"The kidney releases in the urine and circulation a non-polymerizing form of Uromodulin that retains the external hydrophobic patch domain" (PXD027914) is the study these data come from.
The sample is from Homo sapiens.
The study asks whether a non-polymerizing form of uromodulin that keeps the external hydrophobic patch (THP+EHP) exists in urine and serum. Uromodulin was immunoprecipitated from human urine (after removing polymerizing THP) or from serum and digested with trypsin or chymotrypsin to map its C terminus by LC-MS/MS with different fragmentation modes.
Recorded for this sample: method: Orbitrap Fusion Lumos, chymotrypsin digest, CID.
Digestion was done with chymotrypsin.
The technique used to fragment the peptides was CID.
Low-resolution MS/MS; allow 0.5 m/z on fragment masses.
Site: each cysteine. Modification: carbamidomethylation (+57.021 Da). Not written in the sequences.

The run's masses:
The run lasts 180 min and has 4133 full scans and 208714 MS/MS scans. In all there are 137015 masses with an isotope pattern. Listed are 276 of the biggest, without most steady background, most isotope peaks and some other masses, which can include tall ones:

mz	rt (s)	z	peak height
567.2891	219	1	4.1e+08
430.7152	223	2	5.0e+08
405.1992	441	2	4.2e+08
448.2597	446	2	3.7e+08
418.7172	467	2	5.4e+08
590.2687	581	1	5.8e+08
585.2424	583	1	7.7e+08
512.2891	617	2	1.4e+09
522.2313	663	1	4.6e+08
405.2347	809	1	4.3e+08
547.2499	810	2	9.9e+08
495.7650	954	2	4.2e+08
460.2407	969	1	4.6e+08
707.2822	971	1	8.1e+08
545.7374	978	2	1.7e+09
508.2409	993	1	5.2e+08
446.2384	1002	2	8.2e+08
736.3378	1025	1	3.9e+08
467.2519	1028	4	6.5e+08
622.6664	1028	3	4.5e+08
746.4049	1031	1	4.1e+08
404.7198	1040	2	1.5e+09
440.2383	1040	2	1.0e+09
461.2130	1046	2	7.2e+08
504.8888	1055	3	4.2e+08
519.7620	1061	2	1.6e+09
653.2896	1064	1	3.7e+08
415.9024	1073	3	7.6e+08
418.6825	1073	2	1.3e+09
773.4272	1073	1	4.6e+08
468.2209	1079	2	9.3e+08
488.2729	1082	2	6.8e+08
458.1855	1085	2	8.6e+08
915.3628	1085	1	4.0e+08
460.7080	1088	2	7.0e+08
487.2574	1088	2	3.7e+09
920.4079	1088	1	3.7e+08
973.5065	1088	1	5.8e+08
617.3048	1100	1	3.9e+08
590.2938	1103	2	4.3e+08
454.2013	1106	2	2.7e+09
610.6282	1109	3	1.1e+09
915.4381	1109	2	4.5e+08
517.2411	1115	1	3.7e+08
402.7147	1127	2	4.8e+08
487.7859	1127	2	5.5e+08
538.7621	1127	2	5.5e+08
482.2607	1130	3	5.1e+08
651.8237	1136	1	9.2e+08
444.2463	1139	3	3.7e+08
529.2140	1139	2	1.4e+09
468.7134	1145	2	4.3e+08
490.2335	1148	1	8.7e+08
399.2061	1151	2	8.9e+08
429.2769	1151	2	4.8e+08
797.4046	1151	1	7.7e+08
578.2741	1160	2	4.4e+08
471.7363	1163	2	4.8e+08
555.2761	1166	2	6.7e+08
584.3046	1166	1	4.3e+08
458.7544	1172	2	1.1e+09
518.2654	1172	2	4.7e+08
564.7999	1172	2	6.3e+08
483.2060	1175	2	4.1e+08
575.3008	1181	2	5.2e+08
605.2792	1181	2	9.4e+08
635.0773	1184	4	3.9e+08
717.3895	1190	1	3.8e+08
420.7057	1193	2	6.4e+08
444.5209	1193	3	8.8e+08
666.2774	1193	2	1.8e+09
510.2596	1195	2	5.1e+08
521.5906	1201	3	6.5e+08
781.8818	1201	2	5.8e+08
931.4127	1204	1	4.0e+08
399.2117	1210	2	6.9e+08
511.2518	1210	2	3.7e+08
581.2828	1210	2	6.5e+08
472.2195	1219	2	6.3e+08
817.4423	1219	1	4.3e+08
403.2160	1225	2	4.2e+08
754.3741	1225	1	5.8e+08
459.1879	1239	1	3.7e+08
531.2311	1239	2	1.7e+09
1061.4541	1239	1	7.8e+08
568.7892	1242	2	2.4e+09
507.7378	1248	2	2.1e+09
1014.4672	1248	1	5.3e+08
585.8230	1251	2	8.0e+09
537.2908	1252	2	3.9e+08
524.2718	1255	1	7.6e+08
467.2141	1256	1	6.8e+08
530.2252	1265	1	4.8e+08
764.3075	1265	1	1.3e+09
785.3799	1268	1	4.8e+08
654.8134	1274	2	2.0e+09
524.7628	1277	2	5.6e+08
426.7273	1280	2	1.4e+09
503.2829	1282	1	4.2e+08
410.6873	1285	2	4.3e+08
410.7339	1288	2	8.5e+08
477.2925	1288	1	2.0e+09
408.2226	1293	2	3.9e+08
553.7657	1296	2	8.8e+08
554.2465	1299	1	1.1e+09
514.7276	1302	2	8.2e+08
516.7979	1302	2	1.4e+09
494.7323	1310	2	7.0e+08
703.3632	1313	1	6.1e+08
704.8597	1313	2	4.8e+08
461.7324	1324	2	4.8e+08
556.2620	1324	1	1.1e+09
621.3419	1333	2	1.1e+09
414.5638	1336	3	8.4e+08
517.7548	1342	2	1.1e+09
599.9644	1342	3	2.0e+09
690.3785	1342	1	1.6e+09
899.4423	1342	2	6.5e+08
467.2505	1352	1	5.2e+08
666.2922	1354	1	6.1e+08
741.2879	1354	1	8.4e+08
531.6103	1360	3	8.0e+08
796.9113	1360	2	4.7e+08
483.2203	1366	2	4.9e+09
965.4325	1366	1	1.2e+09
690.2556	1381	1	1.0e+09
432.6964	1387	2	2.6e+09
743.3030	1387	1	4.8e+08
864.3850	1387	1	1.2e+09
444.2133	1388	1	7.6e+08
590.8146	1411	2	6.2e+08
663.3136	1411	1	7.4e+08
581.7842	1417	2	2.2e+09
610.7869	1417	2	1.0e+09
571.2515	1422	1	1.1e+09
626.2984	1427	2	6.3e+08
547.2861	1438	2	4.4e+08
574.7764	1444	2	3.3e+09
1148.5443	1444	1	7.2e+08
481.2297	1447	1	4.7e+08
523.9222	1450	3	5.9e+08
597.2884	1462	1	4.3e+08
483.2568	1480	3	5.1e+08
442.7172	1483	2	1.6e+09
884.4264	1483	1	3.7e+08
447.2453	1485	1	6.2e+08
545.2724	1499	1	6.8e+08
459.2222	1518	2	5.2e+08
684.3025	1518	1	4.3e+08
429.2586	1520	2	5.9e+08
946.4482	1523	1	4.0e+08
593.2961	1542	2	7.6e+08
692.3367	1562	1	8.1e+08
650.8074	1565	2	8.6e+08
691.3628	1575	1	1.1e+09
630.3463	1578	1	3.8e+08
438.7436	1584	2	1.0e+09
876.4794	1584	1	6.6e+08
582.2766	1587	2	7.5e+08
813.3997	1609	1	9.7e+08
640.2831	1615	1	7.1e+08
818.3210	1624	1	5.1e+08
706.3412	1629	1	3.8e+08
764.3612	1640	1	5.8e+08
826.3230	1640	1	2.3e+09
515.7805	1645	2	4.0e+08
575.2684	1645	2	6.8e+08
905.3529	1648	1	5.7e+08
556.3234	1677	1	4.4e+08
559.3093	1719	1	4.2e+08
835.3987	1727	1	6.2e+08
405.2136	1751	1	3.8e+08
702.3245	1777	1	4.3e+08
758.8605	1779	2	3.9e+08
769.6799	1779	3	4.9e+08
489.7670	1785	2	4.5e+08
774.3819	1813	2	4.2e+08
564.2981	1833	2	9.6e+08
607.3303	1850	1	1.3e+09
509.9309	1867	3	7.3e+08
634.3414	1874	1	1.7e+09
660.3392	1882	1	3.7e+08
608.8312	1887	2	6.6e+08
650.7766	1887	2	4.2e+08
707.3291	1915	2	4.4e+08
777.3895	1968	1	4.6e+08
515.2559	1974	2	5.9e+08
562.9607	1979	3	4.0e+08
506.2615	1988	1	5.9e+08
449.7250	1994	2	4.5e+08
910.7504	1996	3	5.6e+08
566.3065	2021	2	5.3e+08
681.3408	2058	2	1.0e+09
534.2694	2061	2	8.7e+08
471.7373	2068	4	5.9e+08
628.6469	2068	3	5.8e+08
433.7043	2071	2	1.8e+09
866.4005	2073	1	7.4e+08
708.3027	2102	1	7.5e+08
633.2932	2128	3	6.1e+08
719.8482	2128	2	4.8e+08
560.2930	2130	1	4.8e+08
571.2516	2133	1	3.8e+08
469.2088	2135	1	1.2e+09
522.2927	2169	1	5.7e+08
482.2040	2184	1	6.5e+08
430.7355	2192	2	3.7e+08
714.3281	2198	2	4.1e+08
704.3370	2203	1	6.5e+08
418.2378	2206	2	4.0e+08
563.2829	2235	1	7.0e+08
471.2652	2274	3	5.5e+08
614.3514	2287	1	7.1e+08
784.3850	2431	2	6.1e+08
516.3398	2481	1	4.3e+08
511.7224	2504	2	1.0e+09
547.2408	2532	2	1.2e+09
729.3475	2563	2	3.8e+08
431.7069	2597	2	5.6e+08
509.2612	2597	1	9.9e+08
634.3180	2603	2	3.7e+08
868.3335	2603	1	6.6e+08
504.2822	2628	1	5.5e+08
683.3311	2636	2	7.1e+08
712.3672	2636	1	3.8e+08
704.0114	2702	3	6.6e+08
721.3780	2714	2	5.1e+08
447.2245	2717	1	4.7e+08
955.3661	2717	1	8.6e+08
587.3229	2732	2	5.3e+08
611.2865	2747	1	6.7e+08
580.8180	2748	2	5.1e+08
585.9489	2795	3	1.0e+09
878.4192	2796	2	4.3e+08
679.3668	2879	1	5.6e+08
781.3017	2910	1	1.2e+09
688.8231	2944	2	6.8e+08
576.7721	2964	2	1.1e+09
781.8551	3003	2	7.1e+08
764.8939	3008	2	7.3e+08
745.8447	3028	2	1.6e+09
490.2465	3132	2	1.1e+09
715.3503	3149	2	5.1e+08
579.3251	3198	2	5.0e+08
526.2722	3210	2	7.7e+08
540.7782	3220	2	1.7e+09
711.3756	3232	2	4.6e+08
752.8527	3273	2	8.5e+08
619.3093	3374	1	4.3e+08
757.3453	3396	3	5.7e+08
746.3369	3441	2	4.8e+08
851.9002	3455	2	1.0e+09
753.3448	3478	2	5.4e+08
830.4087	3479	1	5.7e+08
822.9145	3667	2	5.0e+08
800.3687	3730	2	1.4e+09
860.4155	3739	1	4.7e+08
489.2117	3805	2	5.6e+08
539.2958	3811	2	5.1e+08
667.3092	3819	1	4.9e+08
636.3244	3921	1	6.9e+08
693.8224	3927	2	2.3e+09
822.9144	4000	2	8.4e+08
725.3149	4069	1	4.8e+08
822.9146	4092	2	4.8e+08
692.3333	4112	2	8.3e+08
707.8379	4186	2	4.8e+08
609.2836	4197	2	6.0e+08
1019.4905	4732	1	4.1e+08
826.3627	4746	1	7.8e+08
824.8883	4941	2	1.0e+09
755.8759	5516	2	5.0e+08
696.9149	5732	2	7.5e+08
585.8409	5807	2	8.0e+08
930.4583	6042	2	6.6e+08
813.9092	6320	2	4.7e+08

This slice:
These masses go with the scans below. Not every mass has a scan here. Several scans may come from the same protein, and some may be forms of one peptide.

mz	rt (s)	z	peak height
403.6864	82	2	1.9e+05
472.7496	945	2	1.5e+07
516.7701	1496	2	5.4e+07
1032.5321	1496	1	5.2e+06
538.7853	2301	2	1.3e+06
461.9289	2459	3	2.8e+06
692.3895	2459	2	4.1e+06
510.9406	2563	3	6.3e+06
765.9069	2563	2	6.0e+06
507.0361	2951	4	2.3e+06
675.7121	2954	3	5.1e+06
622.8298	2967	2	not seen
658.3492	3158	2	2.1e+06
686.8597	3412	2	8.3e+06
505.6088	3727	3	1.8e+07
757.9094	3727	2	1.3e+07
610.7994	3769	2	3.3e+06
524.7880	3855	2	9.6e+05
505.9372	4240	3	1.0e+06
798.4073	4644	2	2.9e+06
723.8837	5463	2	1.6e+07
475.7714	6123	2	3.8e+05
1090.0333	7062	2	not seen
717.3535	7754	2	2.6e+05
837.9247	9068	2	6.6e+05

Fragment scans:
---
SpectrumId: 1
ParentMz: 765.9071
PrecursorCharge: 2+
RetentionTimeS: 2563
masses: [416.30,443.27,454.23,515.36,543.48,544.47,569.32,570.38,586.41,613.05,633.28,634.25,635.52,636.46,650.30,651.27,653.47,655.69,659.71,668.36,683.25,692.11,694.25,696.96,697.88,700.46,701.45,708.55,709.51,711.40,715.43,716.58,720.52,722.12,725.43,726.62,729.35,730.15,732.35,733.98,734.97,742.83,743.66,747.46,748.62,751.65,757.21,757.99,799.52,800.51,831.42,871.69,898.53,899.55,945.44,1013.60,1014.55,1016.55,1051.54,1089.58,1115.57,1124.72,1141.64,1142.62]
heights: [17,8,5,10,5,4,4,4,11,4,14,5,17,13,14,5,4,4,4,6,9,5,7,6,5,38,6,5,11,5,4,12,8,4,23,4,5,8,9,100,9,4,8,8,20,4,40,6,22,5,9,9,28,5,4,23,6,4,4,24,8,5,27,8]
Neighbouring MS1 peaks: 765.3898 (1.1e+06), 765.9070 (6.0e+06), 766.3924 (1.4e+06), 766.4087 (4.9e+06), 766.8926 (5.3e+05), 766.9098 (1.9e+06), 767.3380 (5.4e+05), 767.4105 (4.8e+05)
Annotated peaks:
y3 416.30
y4 515.36
y5 586.41
y6 700.46
y7 799.52
y8 898.53
y9 1013.60
y10 1141.64
y11^2 635.52
b5 633.28
b6 732.35
b7 831.42
b8 945.44
b9 1016.55
b10 1115.57
y5-NH3 569.32
y10-NH3 1124.72
b6-NH3 715.43
precursor-H2O^2 757.21
b5+i 634.25
y6+i 701.45
y7+i 800.51
y8+i 899.55
y9+i 1014.55
y10+i 1142.62
Call: M(ox)NKQDVVNAVRQL (confidence 99%)
Source protein: Collagen alpha-3(VI) chain (COL6A3, P12111)

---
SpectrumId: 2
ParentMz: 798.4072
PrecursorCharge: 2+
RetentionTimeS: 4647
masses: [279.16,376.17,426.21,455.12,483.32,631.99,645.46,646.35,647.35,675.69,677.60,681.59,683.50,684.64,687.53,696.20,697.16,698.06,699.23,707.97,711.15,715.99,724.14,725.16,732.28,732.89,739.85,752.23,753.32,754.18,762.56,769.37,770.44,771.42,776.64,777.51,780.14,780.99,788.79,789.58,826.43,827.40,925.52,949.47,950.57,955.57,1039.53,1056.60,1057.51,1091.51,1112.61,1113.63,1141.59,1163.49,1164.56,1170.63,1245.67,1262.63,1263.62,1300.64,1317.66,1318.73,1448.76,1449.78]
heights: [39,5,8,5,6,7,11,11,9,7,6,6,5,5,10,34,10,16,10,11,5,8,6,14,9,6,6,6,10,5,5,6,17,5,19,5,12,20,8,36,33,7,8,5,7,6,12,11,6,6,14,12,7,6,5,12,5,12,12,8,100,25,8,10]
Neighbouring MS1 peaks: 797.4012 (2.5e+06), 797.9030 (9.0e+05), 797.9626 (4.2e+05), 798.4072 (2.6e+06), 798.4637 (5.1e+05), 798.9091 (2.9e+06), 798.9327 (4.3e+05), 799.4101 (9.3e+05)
Annotated peaks:
y2 279.16
y3 426.21
y6 769.37
y7 826.43
y8 925.52
y9 1039.53
b8 770.44
b9 827.40
b10 955.57
b11 1056.60
b12 1170.63
b13 1317.66
b14^2 707.97
y14-H2O^2 732.89
b8-NH3 753.32
b13-NH3 1300.64
precursor-H2O^2 789.58
b8-NH3+i 754.18
b8+i 771.42
b11+i 1057.51
b13+i 1318.73
Call: LLDGSANVGKTNFPY (confidence 99%)
Source protein: Collagen alpha-3(VI) chain (COL6A3, P12111)

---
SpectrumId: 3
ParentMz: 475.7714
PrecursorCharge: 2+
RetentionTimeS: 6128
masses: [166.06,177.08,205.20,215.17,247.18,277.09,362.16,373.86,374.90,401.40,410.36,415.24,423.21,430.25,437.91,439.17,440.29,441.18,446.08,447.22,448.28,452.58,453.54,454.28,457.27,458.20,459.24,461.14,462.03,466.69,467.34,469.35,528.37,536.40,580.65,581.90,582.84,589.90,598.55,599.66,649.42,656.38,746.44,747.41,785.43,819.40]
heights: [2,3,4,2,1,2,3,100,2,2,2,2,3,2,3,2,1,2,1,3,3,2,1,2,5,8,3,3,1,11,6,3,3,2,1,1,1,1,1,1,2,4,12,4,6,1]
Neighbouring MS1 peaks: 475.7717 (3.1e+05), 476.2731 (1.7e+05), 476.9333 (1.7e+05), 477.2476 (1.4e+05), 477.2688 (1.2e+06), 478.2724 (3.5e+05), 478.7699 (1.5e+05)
Annotated peaks:
y3 423.21
y6 746.44
y6^2 373.86
y7^2 447.22
b2 205.20
b5 528.37
b6 656.38
b7 785.43
y2-H2O 277.09
a2 177.08
precursor-H2O^2 466.69
y6+i 747.41
Call: GFPLLKEF (confidence 99%)
Source protein: Collagen alpha-3(VI) chain (COL6A3, P12111)

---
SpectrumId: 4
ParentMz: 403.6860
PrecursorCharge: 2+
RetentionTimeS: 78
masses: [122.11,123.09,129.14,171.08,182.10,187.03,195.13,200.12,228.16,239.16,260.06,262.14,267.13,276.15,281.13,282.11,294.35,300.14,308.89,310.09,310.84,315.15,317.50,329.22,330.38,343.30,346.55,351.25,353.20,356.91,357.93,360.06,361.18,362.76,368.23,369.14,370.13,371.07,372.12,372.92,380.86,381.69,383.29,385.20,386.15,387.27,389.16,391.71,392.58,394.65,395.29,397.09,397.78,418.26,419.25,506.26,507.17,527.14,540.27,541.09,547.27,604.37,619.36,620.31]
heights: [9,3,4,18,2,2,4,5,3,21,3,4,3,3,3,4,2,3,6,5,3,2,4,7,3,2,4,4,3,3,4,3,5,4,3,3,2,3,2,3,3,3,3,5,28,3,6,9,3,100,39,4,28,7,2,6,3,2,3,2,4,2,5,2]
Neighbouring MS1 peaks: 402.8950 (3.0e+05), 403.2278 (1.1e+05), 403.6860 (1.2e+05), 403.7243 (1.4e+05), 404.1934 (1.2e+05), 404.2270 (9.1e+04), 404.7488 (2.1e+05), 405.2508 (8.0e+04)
Annotated peaks:
y2 262.14
y3 361.18
y4 418.26
y5 547.27
b3 260.06
b4 389.16
b4-H2O 371.07
precursor-H2O^2 394.65
y4+i 419.25
Call: DGSEGVRS (confidence 99%)
Source protein: Collagen alpha-3(VI) chain (COL6A3, P12111)

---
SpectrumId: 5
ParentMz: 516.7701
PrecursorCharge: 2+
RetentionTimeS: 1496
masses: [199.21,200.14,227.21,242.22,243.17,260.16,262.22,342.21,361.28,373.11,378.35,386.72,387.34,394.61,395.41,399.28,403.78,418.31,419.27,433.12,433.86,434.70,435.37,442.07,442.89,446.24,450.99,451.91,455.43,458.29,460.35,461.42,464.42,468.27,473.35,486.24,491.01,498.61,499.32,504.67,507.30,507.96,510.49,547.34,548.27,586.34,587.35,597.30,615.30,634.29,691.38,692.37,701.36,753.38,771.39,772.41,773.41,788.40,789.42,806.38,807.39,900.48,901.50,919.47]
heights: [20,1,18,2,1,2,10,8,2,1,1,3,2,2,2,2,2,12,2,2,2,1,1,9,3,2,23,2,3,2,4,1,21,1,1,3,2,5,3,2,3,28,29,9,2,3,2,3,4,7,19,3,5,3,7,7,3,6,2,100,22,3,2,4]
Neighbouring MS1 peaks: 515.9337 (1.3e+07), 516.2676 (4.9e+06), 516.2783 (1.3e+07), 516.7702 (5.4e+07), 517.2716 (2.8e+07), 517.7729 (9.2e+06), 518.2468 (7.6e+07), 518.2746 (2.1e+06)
Compared with scan 4, this peptide measures about 226.17 Da heavier. The peaks in common include scan 4's y2, y3, y4 and y5. Shifted by that mass: that scan's b3 to 486.24 (b5 here), b4 to 615.30 (b6 here).
Annotated peaks:
y2 262.22
y3 361.28
y4 418.31
y5 547.34
y6 634.29
y7 691.38
y8 806.38
y8^2 403.78
y9 919.47
y9^2 460.35
b2 227.21
b3 342.21
b4 399.28
b5 486.24
b6 615.30
b8 771.39
b9^2 464.42
y8-H2O 788.40
b6-H2O 597.30
b8-H2O 753.38
a2 199.21
a5 458.29
precursor-H2O^2 507.96
y4+i 419.27
y5+i 548.27
y7+i 692.37
y8+i 807.39
Call: LLDGSEGVRS (confidence 99%)
Source protein: Collagen alpha-3(VI) chain (COL6A3, P12111)

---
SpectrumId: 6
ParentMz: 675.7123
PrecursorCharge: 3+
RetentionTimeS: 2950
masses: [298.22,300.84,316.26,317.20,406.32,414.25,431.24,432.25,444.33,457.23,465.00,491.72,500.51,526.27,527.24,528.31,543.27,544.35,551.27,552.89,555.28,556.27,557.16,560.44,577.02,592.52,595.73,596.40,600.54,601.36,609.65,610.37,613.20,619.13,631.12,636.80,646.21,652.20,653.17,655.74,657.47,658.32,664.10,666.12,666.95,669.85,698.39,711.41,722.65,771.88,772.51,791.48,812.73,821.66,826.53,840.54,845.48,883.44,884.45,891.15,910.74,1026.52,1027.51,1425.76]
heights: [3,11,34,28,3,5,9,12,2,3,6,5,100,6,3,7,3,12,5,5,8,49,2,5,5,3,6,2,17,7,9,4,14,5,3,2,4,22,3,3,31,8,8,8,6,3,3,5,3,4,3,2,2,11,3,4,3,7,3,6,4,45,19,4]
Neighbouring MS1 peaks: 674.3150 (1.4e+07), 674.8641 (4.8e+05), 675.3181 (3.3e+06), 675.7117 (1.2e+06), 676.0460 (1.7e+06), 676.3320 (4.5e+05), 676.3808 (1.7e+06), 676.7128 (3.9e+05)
Annotated peaks:
y4 444.33
y5 600.54
y5^2 300.84
y9^2 500.51
y12^2 657.47
y13^2 722.65
y14^2 771.88
y15^2 821.66
b6 711.41
b9 1026.52
b13 1425.76
b14^2 791.48
b16^3 613.20
y6-NH3 698.39
y7-NH3 826.53
y5+i 601.36
b9+i 1027.51
Call: VQRVVESLDVGQDRVRVA (confidence 99%)
Source protein: Collagen alpha-3(VI) chain (COL6A3, P12111)

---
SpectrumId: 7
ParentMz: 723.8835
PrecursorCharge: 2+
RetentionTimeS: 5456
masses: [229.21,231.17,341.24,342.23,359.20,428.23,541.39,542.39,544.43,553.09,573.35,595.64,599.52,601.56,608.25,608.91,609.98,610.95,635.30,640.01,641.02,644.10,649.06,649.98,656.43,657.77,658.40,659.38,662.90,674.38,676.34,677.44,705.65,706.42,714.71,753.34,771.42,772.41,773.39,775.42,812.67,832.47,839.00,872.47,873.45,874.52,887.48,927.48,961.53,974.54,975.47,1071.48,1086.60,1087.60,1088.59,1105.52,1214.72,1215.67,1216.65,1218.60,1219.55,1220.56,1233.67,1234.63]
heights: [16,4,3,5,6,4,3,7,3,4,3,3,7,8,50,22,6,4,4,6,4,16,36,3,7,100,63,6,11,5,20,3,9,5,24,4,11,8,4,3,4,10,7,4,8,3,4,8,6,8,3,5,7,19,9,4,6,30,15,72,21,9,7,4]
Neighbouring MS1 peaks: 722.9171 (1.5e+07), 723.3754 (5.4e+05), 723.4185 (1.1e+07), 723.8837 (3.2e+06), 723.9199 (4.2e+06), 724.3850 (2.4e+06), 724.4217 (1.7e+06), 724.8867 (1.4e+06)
Compared with scan 5, the neutral mass is about 414.23 Da heavier. Shared peaks include that scan's b3 and b8. Moved by the same mass: scan 5's y2 to 676.34 (y6 here), y3 to 775.42 (y7 here), y4 to 832.47 (y8 here), y5 to 961.53 (y9 here), y7 to 1105.52 (y11 here).
Annotated peaks:
y2 229.21
y6 676.34
y7 775.42
y8 832.47
y9 961.53
y11 1105.52
y12 1220.56
b3 342.23
b8 771.42
b9 927.48
b11 1071.48
b12 1218.60
y3-NH3 359.20
y11-H2O 1087.60
b8-H2O 753.34
precursor-H2O^2 714.71
y6+i 677.44
y11-H2O+i 1088.59
b12+i 1219.55
Call: LLDGSEGVRSGFPL (confidence 99%)
Source protein: Collagen alpha-3(VI) chain (COL6A3, P12111)

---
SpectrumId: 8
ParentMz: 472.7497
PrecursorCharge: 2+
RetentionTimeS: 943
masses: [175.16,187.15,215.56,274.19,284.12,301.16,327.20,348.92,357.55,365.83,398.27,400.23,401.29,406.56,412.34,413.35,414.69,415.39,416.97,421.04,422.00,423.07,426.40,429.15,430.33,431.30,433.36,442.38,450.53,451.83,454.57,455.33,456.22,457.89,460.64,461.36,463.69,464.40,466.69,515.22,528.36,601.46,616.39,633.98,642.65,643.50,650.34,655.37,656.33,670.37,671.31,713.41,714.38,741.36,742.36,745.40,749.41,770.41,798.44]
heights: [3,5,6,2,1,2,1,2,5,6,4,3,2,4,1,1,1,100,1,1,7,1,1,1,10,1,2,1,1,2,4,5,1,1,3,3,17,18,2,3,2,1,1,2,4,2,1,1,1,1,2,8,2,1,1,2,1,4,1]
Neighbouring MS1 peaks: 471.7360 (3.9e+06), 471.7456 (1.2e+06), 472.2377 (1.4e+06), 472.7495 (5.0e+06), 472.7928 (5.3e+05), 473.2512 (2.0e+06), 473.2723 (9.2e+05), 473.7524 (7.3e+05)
Annotated peaks:
y1 175.16
y3 430.33
y6^2 365.83
y7^2 415.39
b4 400.23
b5 515.22
b7 770.41
y6-NH3 713.41
a2 187.15
precursor-H2O^2 463.69
y3+i 431.30
y6-NH3+i 714.38
Call: DVGQDRVR (confidence 99%)
Source protein: Collagen alpha-3(VI) chain (COL6A3, P12111)

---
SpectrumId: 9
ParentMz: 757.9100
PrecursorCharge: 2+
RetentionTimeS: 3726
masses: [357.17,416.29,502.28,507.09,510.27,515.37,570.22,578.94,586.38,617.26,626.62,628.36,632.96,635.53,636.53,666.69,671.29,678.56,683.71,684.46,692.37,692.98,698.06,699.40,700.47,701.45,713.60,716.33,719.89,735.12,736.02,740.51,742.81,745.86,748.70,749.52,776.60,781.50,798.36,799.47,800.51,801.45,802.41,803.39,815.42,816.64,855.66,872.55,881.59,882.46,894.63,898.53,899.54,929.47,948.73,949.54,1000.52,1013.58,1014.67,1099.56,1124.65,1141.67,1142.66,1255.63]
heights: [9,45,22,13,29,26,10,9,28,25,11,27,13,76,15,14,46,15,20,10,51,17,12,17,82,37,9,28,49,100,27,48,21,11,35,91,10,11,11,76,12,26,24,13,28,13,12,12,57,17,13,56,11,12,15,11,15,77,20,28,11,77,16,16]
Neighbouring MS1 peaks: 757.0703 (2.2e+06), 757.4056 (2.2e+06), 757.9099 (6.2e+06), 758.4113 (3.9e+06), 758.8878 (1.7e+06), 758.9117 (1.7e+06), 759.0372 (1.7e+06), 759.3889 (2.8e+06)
Compared with scan 1, the neutral mass is about 15.99 Da lighter. Recurring here: that scan's y4, y5, y6, y7, y8, y9, y10 and y11^2. Shifted by that mass: that scan's b5 to 617.26, b6 to 716.33, b7 to 815.42, b8 to 929.47, b9 to 1000.52.
Annotated peaks:
y3 416.29
y4 515.37
y5 586.38
y6 700.47
y7 799.47
y8 898.53
y9 1013.58
y10 1141.67
y11^2 635.53
b4 502.28
b5 617.26
b6 716.33
b7 815.42
b8 929.47
b9 1000.52
b10 1099.56
b11 1255.63
y10-NH3 1124.65
b3-NH3 357.17
b6-NH3 699.40
b7-NH3 798.36
y12^2 or b12^2 692.37
precursor-H2O^2 748.70
y6+i 701.45
y7+i 800.51
y8+i 899.54
y9+i 1014.67
y10+i 1142.66
Call: MNKQDVVNAVRQL (confidence 99%)
Source protein: Collagen alpha-3(VI) chain (COL6A3, P12111)

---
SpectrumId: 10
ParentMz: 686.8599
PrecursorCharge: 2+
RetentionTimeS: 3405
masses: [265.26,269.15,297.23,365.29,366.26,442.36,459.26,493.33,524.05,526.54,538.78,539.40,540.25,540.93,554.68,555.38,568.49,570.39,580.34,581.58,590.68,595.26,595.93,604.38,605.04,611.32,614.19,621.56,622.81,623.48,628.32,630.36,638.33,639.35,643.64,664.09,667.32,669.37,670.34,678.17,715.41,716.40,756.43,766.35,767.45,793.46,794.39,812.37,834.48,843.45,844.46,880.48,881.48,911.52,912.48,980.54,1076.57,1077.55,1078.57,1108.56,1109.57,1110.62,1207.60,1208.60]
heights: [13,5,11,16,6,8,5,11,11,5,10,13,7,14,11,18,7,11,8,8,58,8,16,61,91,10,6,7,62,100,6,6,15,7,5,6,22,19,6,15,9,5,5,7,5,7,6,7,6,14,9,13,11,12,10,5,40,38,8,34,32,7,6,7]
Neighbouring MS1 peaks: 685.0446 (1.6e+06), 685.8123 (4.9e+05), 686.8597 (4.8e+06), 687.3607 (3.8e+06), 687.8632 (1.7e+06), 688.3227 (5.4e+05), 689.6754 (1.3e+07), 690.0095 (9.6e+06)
Annotated peaks:
y2 265.26
y7 793.46
y8 880.48
y10 1076.57
y10^2 538.78
y12^2 622.81
b4 297.23
b6 493.33
b7 580.34
b9 766.35
b12 1108.56
b13 1207.60
b13^2 604.38
a4 269.15
precursor-H2O^2 678.17
Call: GAPAPVSGEKDVVF (confidence 99%)
Source protein: Collagen alpha-3(VI) chain (COL6A3, P12111)

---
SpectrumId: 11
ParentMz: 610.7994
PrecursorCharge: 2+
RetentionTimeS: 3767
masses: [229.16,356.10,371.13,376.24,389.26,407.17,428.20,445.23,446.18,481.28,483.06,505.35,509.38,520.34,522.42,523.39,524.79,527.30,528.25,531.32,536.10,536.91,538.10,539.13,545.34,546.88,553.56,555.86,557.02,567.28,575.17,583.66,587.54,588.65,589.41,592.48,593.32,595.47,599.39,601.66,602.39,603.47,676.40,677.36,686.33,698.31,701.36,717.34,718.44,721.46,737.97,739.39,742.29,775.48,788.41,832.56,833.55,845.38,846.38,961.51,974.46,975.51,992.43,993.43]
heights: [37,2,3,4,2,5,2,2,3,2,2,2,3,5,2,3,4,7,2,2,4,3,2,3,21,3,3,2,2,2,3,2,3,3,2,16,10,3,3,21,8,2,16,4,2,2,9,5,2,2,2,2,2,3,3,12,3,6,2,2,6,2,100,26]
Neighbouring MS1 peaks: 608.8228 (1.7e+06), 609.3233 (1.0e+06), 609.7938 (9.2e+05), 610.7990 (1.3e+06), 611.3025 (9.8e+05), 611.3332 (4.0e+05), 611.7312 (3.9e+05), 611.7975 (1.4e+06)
Compared with scan 7, this peptide measures about 226.17 Da lighter. Recurring here: scan 7's y2, y6, y7, y8 and y9. Moved by the same mass: that scan's b8 to 545.34 (b6 here), b9 to 701.36 (b7 here), b11 to 845.38 (b9 here), b12 to 992.43 (b10 here).
Annotated peaks:
y2 229.16
y3 376.24
y5 520.34
y6 676.40
y7 775.48
y8 832.56
y9 961.51
b4 389.26
b5 446.18
b6 545.34
b7 701.36
b8 788.41
b9 845.38
b10 992.43
b4-H2O 371.13
b5-H2O 428.20
b6-H2O 527.30
b10-H2O 974.46
precursor-H2O^2 601.66
y6+i 677.36
y8+i 833.55
b9+i 846.38
b10+i 993.43
Call: DGSEGVRSGFPL (confidence 99%)
Source protein: Collagen alpha-3(VI) chain (COL6A3, P12111)

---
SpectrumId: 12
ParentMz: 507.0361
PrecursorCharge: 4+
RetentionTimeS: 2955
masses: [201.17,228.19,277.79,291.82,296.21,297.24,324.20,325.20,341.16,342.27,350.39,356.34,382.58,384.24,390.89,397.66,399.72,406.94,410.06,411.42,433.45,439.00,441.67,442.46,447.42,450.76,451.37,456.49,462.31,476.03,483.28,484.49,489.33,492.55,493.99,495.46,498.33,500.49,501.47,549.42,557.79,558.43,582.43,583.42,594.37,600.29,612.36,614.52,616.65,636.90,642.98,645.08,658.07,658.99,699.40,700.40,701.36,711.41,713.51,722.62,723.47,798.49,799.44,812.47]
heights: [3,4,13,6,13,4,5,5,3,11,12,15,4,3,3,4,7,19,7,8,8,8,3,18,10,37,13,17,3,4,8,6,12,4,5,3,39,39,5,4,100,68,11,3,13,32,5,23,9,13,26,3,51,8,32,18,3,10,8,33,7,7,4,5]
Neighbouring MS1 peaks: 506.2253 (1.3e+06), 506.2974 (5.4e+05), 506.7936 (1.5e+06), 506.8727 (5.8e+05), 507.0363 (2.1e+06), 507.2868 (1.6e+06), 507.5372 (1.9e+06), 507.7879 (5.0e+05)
Same neutral mass as scan 6, in a different charge state and at about the same time. Shared peaks include that scan's b6, y5, y9^2 and y13^2.
Annotated peaks:
y5 600.29
y8^2 450.76
y9^2 500.49
y10^2 557.79
y11^2 614.52
y12^2 658.07
y13^2 722.62
y17^3 642.98
b2 228.19
b3 384.24
b4 483.28
b5 582.43
b6 711.41
b7 798.49
b8^2 456.49
b6^2 or a3 356.34
b5+i 583.42
b7+i 799.44
Call: VQRVVESLDVGQDRVRVA (confidence 99%)
Source protein: Collagen alpha-3(VI) chain (COL6A3, P12111)

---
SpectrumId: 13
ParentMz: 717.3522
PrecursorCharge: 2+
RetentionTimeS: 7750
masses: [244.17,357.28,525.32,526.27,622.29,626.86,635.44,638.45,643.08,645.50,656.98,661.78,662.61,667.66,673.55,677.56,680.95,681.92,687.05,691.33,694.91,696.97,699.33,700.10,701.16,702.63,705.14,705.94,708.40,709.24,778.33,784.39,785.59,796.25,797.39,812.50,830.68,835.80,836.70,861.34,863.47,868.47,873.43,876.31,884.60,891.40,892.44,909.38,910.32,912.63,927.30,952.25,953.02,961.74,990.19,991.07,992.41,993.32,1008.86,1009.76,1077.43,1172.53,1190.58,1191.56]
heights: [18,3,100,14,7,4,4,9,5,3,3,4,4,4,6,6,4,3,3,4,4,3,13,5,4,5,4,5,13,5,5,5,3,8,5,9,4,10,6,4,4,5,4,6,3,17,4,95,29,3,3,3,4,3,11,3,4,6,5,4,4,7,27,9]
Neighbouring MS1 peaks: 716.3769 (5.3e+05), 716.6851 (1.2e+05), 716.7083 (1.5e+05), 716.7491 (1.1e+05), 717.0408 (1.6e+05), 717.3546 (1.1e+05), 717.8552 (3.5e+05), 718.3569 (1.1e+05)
Annotated peaks:
y2 244.17
y3 357.28
y5 525.32
y6 638.45
y8 812.50
b5 622.29
b7 796.25
b8 909.38
b10 1077.43
b11 1190.58
b6-H2O 691.33
b7-H2O 778.33
b8-H2O 891.40
y5+i 526.27
b8-H2O+i 892.44
b8+i 910.32
b11+i 1191.56
Call: LMDDFSSLPALPQ (confidence 99%)
Source protein: Collagen alpha-3(VI) chain (COL6A3, P12111)

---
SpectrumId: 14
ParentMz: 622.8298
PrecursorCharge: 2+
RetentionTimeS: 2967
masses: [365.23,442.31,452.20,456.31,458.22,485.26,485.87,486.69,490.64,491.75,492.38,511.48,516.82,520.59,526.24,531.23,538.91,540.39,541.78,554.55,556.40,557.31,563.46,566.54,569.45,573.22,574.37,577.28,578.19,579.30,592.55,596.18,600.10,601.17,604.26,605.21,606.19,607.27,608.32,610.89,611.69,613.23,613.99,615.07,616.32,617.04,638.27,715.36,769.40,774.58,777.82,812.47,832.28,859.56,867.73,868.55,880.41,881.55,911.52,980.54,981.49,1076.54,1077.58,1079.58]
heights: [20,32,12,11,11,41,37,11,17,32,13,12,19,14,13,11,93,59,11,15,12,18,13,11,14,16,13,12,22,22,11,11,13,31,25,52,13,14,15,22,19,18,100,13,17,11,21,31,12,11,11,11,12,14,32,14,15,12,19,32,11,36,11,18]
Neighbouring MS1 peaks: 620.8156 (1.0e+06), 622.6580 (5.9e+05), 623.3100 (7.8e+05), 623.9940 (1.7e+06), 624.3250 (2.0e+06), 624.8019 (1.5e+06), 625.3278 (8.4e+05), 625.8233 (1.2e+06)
Compared with scan 10, this peptide measures about 128.06 Da lighter. Recurring here: that scan's y8, y10 and y10^2. Moved by the same mass: scan 10's b6 to 365.23 (b4 here), b7 to 452.20 (b5 here), b9 to 638.27 (b7 here), b12 to 980.54 (b10 here), b13 to 1079.58 (b11 here).
Annotated peaks:
y5 607.27
y8 880.41
y10 1076.54
y10^2 538.91
b4 365.23
b5 452.20
b7 638.27
b10 980.54
b11 1079.58
b11^2 540.39
precursor-H2O^2 613.99
b10+i 981.49
y10+i 1077.58
Call: PAPVSGEKDVVF (confidence 99%)
Source protein: Collagen alpha-3(VI) chain (COL6A3, P12111)

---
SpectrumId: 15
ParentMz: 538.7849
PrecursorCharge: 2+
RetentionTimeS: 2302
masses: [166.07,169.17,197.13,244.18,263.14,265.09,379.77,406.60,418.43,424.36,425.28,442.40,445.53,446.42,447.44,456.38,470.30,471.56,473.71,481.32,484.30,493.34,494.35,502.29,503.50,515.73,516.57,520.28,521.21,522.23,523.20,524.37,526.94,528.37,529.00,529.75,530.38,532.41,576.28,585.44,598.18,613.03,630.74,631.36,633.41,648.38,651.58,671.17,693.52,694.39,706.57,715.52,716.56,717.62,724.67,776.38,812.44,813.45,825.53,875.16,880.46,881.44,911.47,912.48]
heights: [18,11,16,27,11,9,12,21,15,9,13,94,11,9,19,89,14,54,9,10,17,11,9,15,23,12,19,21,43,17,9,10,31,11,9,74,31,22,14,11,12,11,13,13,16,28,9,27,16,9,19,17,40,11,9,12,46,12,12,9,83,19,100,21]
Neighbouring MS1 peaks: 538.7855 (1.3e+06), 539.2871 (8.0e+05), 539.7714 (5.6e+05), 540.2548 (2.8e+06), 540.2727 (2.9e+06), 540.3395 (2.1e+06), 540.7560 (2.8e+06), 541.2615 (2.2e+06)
Compared with scan 14, this peptide measures about 168.09 Da lighter. The peaks in common include scan 14's y8. Shifted by that mass, divided by the ion's charge: scan 14's b4 to 197.13 (b2 here), b7 to 470.30 (b5 here), b10 to 812.44 (b8 here), b11 to 911.47 (b9 here), b11^2 to 456.38 (b9^2 here).
Annotated peaks:
y1 166.07
y2 265.09
y8 880.46
b2 197.13
b5 470.30
b6 598.18
b8 812.44
b9 911.47
b9^2 456.38
a2 169.17
precursor-H2O^2 529.75
b8+i 813.45
y8+i 881.44
b9+i 912.48
Call: PVSGEKDVVF (confidence 99%)
Source protein: Collagen alpha-3(VI) chain (COL6A3, P12111)

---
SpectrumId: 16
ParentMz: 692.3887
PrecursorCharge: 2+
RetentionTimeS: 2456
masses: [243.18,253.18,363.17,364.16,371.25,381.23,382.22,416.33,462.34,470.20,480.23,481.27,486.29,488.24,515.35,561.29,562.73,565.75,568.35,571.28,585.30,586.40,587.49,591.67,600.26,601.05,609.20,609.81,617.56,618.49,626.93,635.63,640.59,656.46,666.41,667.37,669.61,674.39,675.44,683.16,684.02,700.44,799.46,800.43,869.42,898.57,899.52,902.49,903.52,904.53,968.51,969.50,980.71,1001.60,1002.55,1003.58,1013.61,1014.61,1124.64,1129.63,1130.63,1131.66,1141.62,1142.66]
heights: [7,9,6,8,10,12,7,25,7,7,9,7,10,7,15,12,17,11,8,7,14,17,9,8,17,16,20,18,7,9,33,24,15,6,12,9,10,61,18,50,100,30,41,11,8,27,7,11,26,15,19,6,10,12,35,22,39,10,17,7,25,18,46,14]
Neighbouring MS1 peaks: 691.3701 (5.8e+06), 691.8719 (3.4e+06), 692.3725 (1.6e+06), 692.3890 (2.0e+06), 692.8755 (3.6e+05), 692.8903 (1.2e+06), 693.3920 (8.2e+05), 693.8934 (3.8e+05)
Against scan 9, this peptide measures about 131.04 Da lighter. The peaks in common include that scan's y4, y5, y6, y7, y8, y9, y10 and y11^2. Shifted by that mass: scan 9's b4 to 371.25 (b3 here), b5 to 486.29 (b4 here), b6 to 585.30 (b5 here), b9 to 869.42 (b8 here), b10 to 968.51 (b9 here).
Annotated peaks:
y3 416.33
y4 515.35
y5 586.40
y6 700.44
y7 799.46
y8 898.57
y9 1013.61
y10 1141.62
y10^2 571.28
y11^2 635.63
b3 371.25
b4 486.29
b5 585.30
b8 869.42
b9 968.51
b10 1124.64
b11^2 626.93
b6-H2O 666.41
a6 656.46
precursor-H2O^2 683.16
y5+i 587.49
y7+i 800.43
y8+i 899.52
b9+i 969.50
y9+i 1014.61
y10+i 1142.66
Call: NKQDVVNAVRQL (confidence 99%)
Source protein: Collagen alpha-3(VI) chain (COL6A3, P12111)

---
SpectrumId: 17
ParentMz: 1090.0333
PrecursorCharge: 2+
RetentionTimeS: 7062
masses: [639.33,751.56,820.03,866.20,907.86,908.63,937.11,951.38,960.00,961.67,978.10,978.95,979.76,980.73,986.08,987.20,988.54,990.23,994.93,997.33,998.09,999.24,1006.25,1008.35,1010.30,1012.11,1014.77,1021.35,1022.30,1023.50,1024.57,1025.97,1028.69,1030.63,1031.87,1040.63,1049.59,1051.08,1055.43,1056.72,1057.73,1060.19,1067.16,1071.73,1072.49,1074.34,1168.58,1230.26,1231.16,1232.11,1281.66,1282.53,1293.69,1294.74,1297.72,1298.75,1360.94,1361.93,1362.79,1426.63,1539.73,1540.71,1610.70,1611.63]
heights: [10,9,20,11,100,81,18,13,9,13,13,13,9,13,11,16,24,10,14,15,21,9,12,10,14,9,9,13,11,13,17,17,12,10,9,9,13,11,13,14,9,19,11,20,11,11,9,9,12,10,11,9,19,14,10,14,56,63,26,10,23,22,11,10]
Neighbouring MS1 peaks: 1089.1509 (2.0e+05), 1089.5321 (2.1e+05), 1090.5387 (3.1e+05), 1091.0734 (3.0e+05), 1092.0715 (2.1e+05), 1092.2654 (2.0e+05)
Annotated peaks:
y6 639.33
y9 1010.30
b11 1055.43
b12 1168.58
b13 1297.72
b14 1426.63
b15 1539.73
b16 1610.70
b15+i 1540.71
b16+i 1611.63
Call: AIGNKGADQAELEEIAFDSSL picked at isotope +1 (confidence 99%)
Source protein: Collagen alpha-3(VI) chain (COL6A3, P12111)

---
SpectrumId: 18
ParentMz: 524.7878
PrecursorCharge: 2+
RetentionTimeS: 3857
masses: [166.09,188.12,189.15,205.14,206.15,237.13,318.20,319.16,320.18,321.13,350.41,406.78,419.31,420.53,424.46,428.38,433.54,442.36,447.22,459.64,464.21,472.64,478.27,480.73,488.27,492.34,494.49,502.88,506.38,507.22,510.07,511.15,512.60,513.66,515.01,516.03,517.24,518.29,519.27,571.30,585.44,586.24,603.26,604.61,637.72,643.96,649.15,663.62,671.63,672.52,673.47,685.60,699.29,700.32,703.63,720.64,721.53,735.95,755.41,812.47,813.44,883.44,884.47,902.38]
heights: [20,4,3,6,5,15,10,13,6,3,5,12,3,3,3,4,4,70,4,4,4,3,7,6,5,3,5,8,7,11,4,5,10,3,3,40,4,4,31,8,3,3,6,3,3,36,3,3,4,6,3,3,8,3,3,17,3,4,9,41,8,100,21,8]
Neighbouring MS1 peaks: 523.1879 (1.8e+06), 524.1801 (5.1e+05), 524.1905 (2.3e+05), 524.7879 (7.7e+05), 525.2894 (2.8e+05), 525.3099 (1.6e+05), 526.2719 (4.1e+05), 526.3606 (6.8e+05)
Annotated peaks:
y1 166.09
y2 237.13
y4 478.27
b5 571.30
b6 699.29
b7 812.47
b7^2 406.78
b8 883.44
y8-H2O 902.38
b4 or b8^2 442.36
precursor-H2O^2 516.03
b6+i 700.32
b7+i 813.44
b8+i 884.47
Call: KAELEQIAF (confidence 99%)
Source protein: Collagen alpha-3(VI) chain (COL6A3, P12111)

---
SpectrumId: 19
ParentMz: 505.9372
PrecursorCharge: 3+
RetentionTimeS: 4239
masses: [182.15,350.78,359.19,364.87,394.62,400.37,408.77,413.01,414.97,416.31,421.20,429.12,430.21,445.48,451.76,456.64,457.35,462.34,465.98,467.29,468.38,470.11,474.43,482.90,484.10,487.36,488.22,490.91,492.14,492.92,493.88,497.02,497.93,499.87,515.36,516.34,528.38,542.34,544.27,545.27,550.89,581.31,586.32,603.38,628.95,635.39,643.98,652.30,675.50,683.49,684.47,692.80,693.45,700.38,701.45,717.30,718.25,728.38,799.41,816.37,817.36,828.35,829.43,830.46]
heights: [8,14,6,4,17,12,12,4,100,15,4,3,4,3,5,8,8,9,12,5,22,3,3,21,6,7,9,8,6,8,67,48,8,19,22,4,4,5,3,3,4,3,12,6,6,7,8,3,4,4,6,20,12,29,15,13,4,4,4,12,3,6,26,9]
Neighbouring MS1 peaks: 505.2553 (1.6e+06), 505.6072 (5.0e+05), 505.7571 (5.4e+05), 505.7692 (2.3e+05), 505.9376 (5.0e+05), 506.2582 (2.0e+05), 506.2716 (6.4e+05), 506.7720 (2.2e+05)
Compared with scan 9, this peptide measures about 0.98 Da heavier. Shared peaks include that scan's y3, y4, y5, y6, y7 and y11^2.
Annotated peaks:
y3 416.31
y4 515.36
y5 586.32
y6 700.38
y7 799.41
y7^2 400.37
y11^2 635.39
b6 717.30
b6^2 359.19
b7 816.37
b7^2 408.77
b8^2 465.98
b10^2 550.89
b11^2 628.95
y12^3 or b12^3 462.34
b12^2 or y12^2 692.80
precursor-H2O^3 499.87
y4+i 516.34
y6+i 701.45
b6+i 718.25
b7+i 817.36
Call: MN(deam)KQDVVNAVRQL (confidence 95%)
Source protein: Collagen alpha-3(VI) chain (COL6A3, P12111)

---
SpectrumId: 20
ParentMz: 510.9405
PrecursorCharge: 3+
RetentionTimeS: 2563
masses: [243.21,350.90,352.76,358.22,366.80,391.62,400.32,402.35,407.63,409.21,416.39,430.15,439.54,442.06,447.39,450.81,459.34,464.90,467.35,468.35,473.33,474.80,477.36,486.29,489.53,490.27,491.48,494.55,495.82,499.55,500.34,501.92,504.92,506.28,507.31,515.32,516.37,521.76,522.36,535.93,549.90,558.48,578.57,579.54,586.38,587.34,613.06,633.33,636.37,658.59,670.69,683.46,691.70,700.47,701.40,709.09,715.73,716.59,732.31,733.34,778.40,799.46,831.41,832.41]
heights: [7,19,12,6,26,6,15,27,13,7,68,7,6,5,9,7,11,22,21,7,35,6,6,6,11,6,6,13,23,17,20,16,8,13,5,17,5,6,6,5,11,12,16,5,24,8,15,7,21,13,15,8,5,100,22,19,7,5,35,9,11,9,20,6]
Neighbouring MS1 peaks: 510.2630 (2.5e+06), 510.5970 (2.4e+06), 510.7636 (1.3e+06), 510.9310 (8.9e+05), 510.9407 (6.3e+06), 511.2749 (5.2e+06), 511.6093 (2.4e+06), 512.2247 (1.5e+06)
Same neutral mass as scan 1, in a different charge state and at about the same time. The peaks in common include scan 1's b5, b6, b7, y4, y5 and y7.
Annotated peaks:
y4 515.32
y5 586.38
y6^2 350.90
y7 799.46
y7^2 400.32
b5 633.33
b6 732.31
b6^2 366.80
b7 831.41
b8^2 473.33
b10^2 558.48
b11^2 636.37
a4 490.27
b7^2 or y3 416.39
y6 or b12^2 700.47
y4+i 516.37
y5+i 587.34
b6+i 733.34
b7+i 832.41
Call: M(ox)NKQDVVNAVRQL (confidence 99%)
Source protein: Collagen alpha-3(VI) chain (COL6A3, P12111)

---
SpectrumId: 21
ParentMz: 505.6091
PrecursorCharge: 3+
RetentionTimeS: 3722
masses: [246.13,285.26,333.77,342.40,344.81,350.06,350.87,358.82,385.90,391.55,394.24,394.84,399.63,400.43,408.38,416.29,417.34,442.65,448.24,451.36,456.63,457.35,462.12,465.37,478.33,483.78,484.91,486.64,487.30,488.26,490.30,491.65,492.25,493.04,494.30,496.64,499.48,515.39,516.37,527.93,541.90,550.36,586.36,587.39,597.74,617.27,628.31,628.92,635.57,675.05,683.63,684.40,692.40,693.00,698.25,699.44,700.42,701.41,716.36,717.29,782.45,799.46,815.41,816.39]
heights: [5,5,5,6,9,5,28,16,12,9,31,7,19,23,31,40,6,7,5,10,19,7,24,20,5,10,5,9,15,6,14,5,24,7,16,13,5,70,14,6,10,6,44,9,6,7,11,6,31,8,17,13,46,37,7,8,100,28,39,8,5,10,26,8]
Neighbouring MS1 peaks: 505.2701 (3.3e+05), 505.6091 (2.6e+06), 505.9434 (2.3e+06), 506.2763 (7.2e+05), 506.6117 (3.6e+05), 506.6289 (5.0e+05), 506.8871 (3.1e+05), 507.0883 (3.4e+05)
The same neutral mass as scan 9, at another charge and at about the same time. Recurring here: that scan's b6, b7, y3, y4, y5, y6, y7 and y11^2.
Annotated peaks:
y3 416.29
y4 515.39
y5 586.36
y6 700.42
y6^2 350.87
y7 799.46
y7^2 400.43
y11^2 635.57
b2 246.13
b5 617.27
b6 716.36
b6^2 358.82
b7 815.41
b7^2 408.38
b8^2 465.37
b10^2 550.36
b11^2 628.31
y7-NH3 782.45
y12^3 or b12^3 462.12
y12^2 or b12^2 692.40
y3+i 417.34
y4+i 516.37
y5+i 587.39
y6+i 701.41
b6+i 717.29
b7+i 816.39
Call: MNKQDVVNAVRQL (confidence 99%)
Source protein: Collagen alpha-3(VI) chain (COL6A3, P12111)

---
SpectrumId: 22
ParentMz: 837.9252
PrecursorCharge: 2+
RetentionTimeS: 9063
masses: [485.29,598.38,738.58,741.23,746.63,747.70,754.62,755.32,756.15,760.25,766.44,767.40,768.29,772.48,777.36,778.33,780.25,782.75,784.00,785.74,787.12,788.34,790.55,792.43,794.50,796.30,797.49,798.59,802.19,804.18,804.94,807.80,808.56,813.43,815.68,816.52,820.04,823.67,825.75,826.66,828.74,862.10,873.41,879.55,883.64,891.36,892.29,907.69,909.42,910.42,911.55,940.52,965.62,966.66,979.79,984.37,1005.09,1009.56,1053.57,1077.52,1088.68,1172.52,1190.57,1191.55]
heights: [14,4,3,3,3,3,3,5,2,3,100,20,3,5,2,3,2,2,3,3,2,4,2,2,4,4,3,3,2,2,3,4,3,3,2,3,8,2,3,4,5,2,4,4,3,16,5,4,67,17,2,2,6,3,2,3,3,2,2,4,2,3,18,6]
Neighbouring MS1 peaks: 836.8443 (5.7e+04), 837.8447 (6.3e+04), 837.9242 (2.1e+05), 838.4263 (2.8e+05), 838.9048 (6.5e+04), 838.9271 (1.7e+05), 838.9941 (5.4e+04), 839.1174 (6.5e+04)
Compared with scan 13, this peptide measures about 241.15 Da heavier. Shared peaks include scan 13's b7, b8, b10 and b11. Moved by the same mass: that scan's y2 to 485.29 (y4 here), y3 to 598.38 (y5 here), y5 to 766.44 (y7 here), y6 to 879.55 (y8 here), y8 to 1053.57 (y10 here).
Annotated peaks:
y4 485.29
y5 598.38
y7 766.44
y8 879.55
y10 1053.57
b7 796.30
b8 909.42
b10 1077.52
b11 1190.57
b7-H2O 778.33
b8-H2O 891.36
b11-H2O 1172.52
y7+i 767.40
b8-H2O+i 892.29
b8+i 910.42
b11+i 1191.55
Call: LMDDFSSLPALPQQL (confidence 90%)
Source protein: Collagen alpha-3(VI) chain (COL6A3, P12111)

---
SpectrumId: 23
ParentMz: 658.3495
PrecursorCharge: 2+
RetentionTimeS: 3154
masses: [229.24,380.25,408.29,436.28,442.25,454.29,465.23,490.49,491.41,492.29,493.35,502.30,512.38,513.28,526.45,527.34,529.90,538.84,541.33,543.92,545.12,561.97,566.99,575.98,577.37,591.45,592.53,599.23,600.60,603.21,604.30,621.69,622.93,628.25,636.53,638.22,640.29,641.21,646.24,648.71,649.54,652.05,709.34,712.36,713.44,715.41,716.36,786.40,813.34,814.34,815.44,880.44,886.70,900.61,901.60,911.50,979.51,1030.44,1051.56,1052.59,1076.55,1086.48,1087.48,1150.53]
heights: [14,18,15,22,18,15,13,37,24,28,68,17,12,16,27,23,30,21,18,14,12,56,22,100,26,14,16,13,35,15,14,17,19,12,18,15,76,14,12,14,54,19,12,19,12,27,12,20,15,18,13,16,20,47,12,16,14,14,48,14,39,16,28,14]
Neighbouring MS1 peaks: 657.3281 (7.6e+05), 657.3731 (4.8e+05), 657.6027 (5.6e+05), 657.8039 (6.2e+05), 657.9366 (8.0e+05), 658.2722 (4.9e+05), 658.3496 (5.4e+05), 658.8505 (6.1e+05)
Compared with scan 10, the neutral mass is about 57.02 Da lighter. Recurring here: scan 10's y8, y10, y10^2 and y12^2. Moved by the same mass, divided by the ion's charge: that scan's b6 to 436.28 (b5 here), b9 to 709.34 (b8 here), b12 to 1051.56 (b11 here), b13 to 1150.53 (b12 here), b13^2 to 575.98 (b12^2 here).
Annotated peaks:
y8 880.44
y9 979.51
y9^2 490.49
y10 1076.55
y10^2 538.84
y12^2 622.93
b5 436.28
b8 709.34
b11 1051.56
b12 1150.53
b12^2 575.98
a5 408.29
precursor-H2O^2 649.54
b11+i 1052.59
Call: APAPVSGEKDVVF (confidence 99%)
Source protein: Collagen alpha-3(VI) chain (COL6A3, P12111)

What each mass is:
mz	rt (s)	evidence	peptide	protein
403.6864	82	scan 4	DGSEGVRS	COL6A3
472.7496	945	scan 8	DVGQDRVR	COL6A3
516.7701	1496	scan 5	LLDGSEGVRS	COL6A3
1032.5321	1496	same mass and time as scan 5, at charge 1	LLDGSEGVRS	COL6A3
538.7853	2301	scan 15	PVSGEKDVVF	COL6A3
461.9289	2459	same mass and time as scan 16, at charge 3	NKQDVVNAVRQL	COL6A3
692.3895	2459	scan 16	NKQDVVNAVRQL	COL6A3
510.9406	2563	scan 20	M(ox)NKQDVVNAVRQL	COL6A3
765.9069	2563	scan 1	M(ox)NKQDVVNAVRQL	COL6A3
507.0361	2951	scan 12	VQRVVESLDVGQDRVRVA	COL6A3
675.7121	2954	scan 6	VQRVVESLDVGQDRVRVA	COL6A3
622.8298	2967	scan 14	PAPVSGEKDVVF	COL6A3
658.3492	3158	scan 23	APAPVSGEKDVVF	COL6A3
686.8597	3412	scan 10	GAPAPVSGEKDVVF	COL6A3
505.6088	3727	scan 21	MNKQDVVNAVRQL	COL6A3
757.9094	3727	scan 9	MNKQDVVNAVRQL	COL6A3
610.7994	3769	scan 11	DGSEGVRSGFPL	COL6A3
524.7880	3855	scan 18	KAELEQIAF	COL6A3
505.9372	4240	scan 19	MN(deam)KQDVVNAVRQL	COL6A3
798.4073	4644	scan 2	LLDGSANVGKTNFPY	COL6A3
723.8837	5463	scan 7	LLDGSEGVRSGFPL	COL6A3
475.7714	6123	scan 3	GFPLLKEF	COL6A3
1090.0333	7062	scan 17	AIGNKGADQAELEEIAFDSSL picked at isotope +1	COL6A3
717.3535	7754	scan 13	LMDDFSSLPALPQ	COL6A3
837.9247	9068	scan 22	LMDDFSSLPALPQQL	COL6A3

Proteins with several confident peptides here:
- Scans 1, 2, 3, 4, 5, 6, 7, 8, 9, 10, 11, 12, 13, 14, 15, 16, 17, 18, 19, 20, 21, 22 and 23: 18 peptides of Collagen alpha-3(VI) chain (COL6A3, P12111). These scans cover residues 581-601, 643-657, 783-791, 798-812, 1019-1068 and 1086-1098 of its 3177 residues.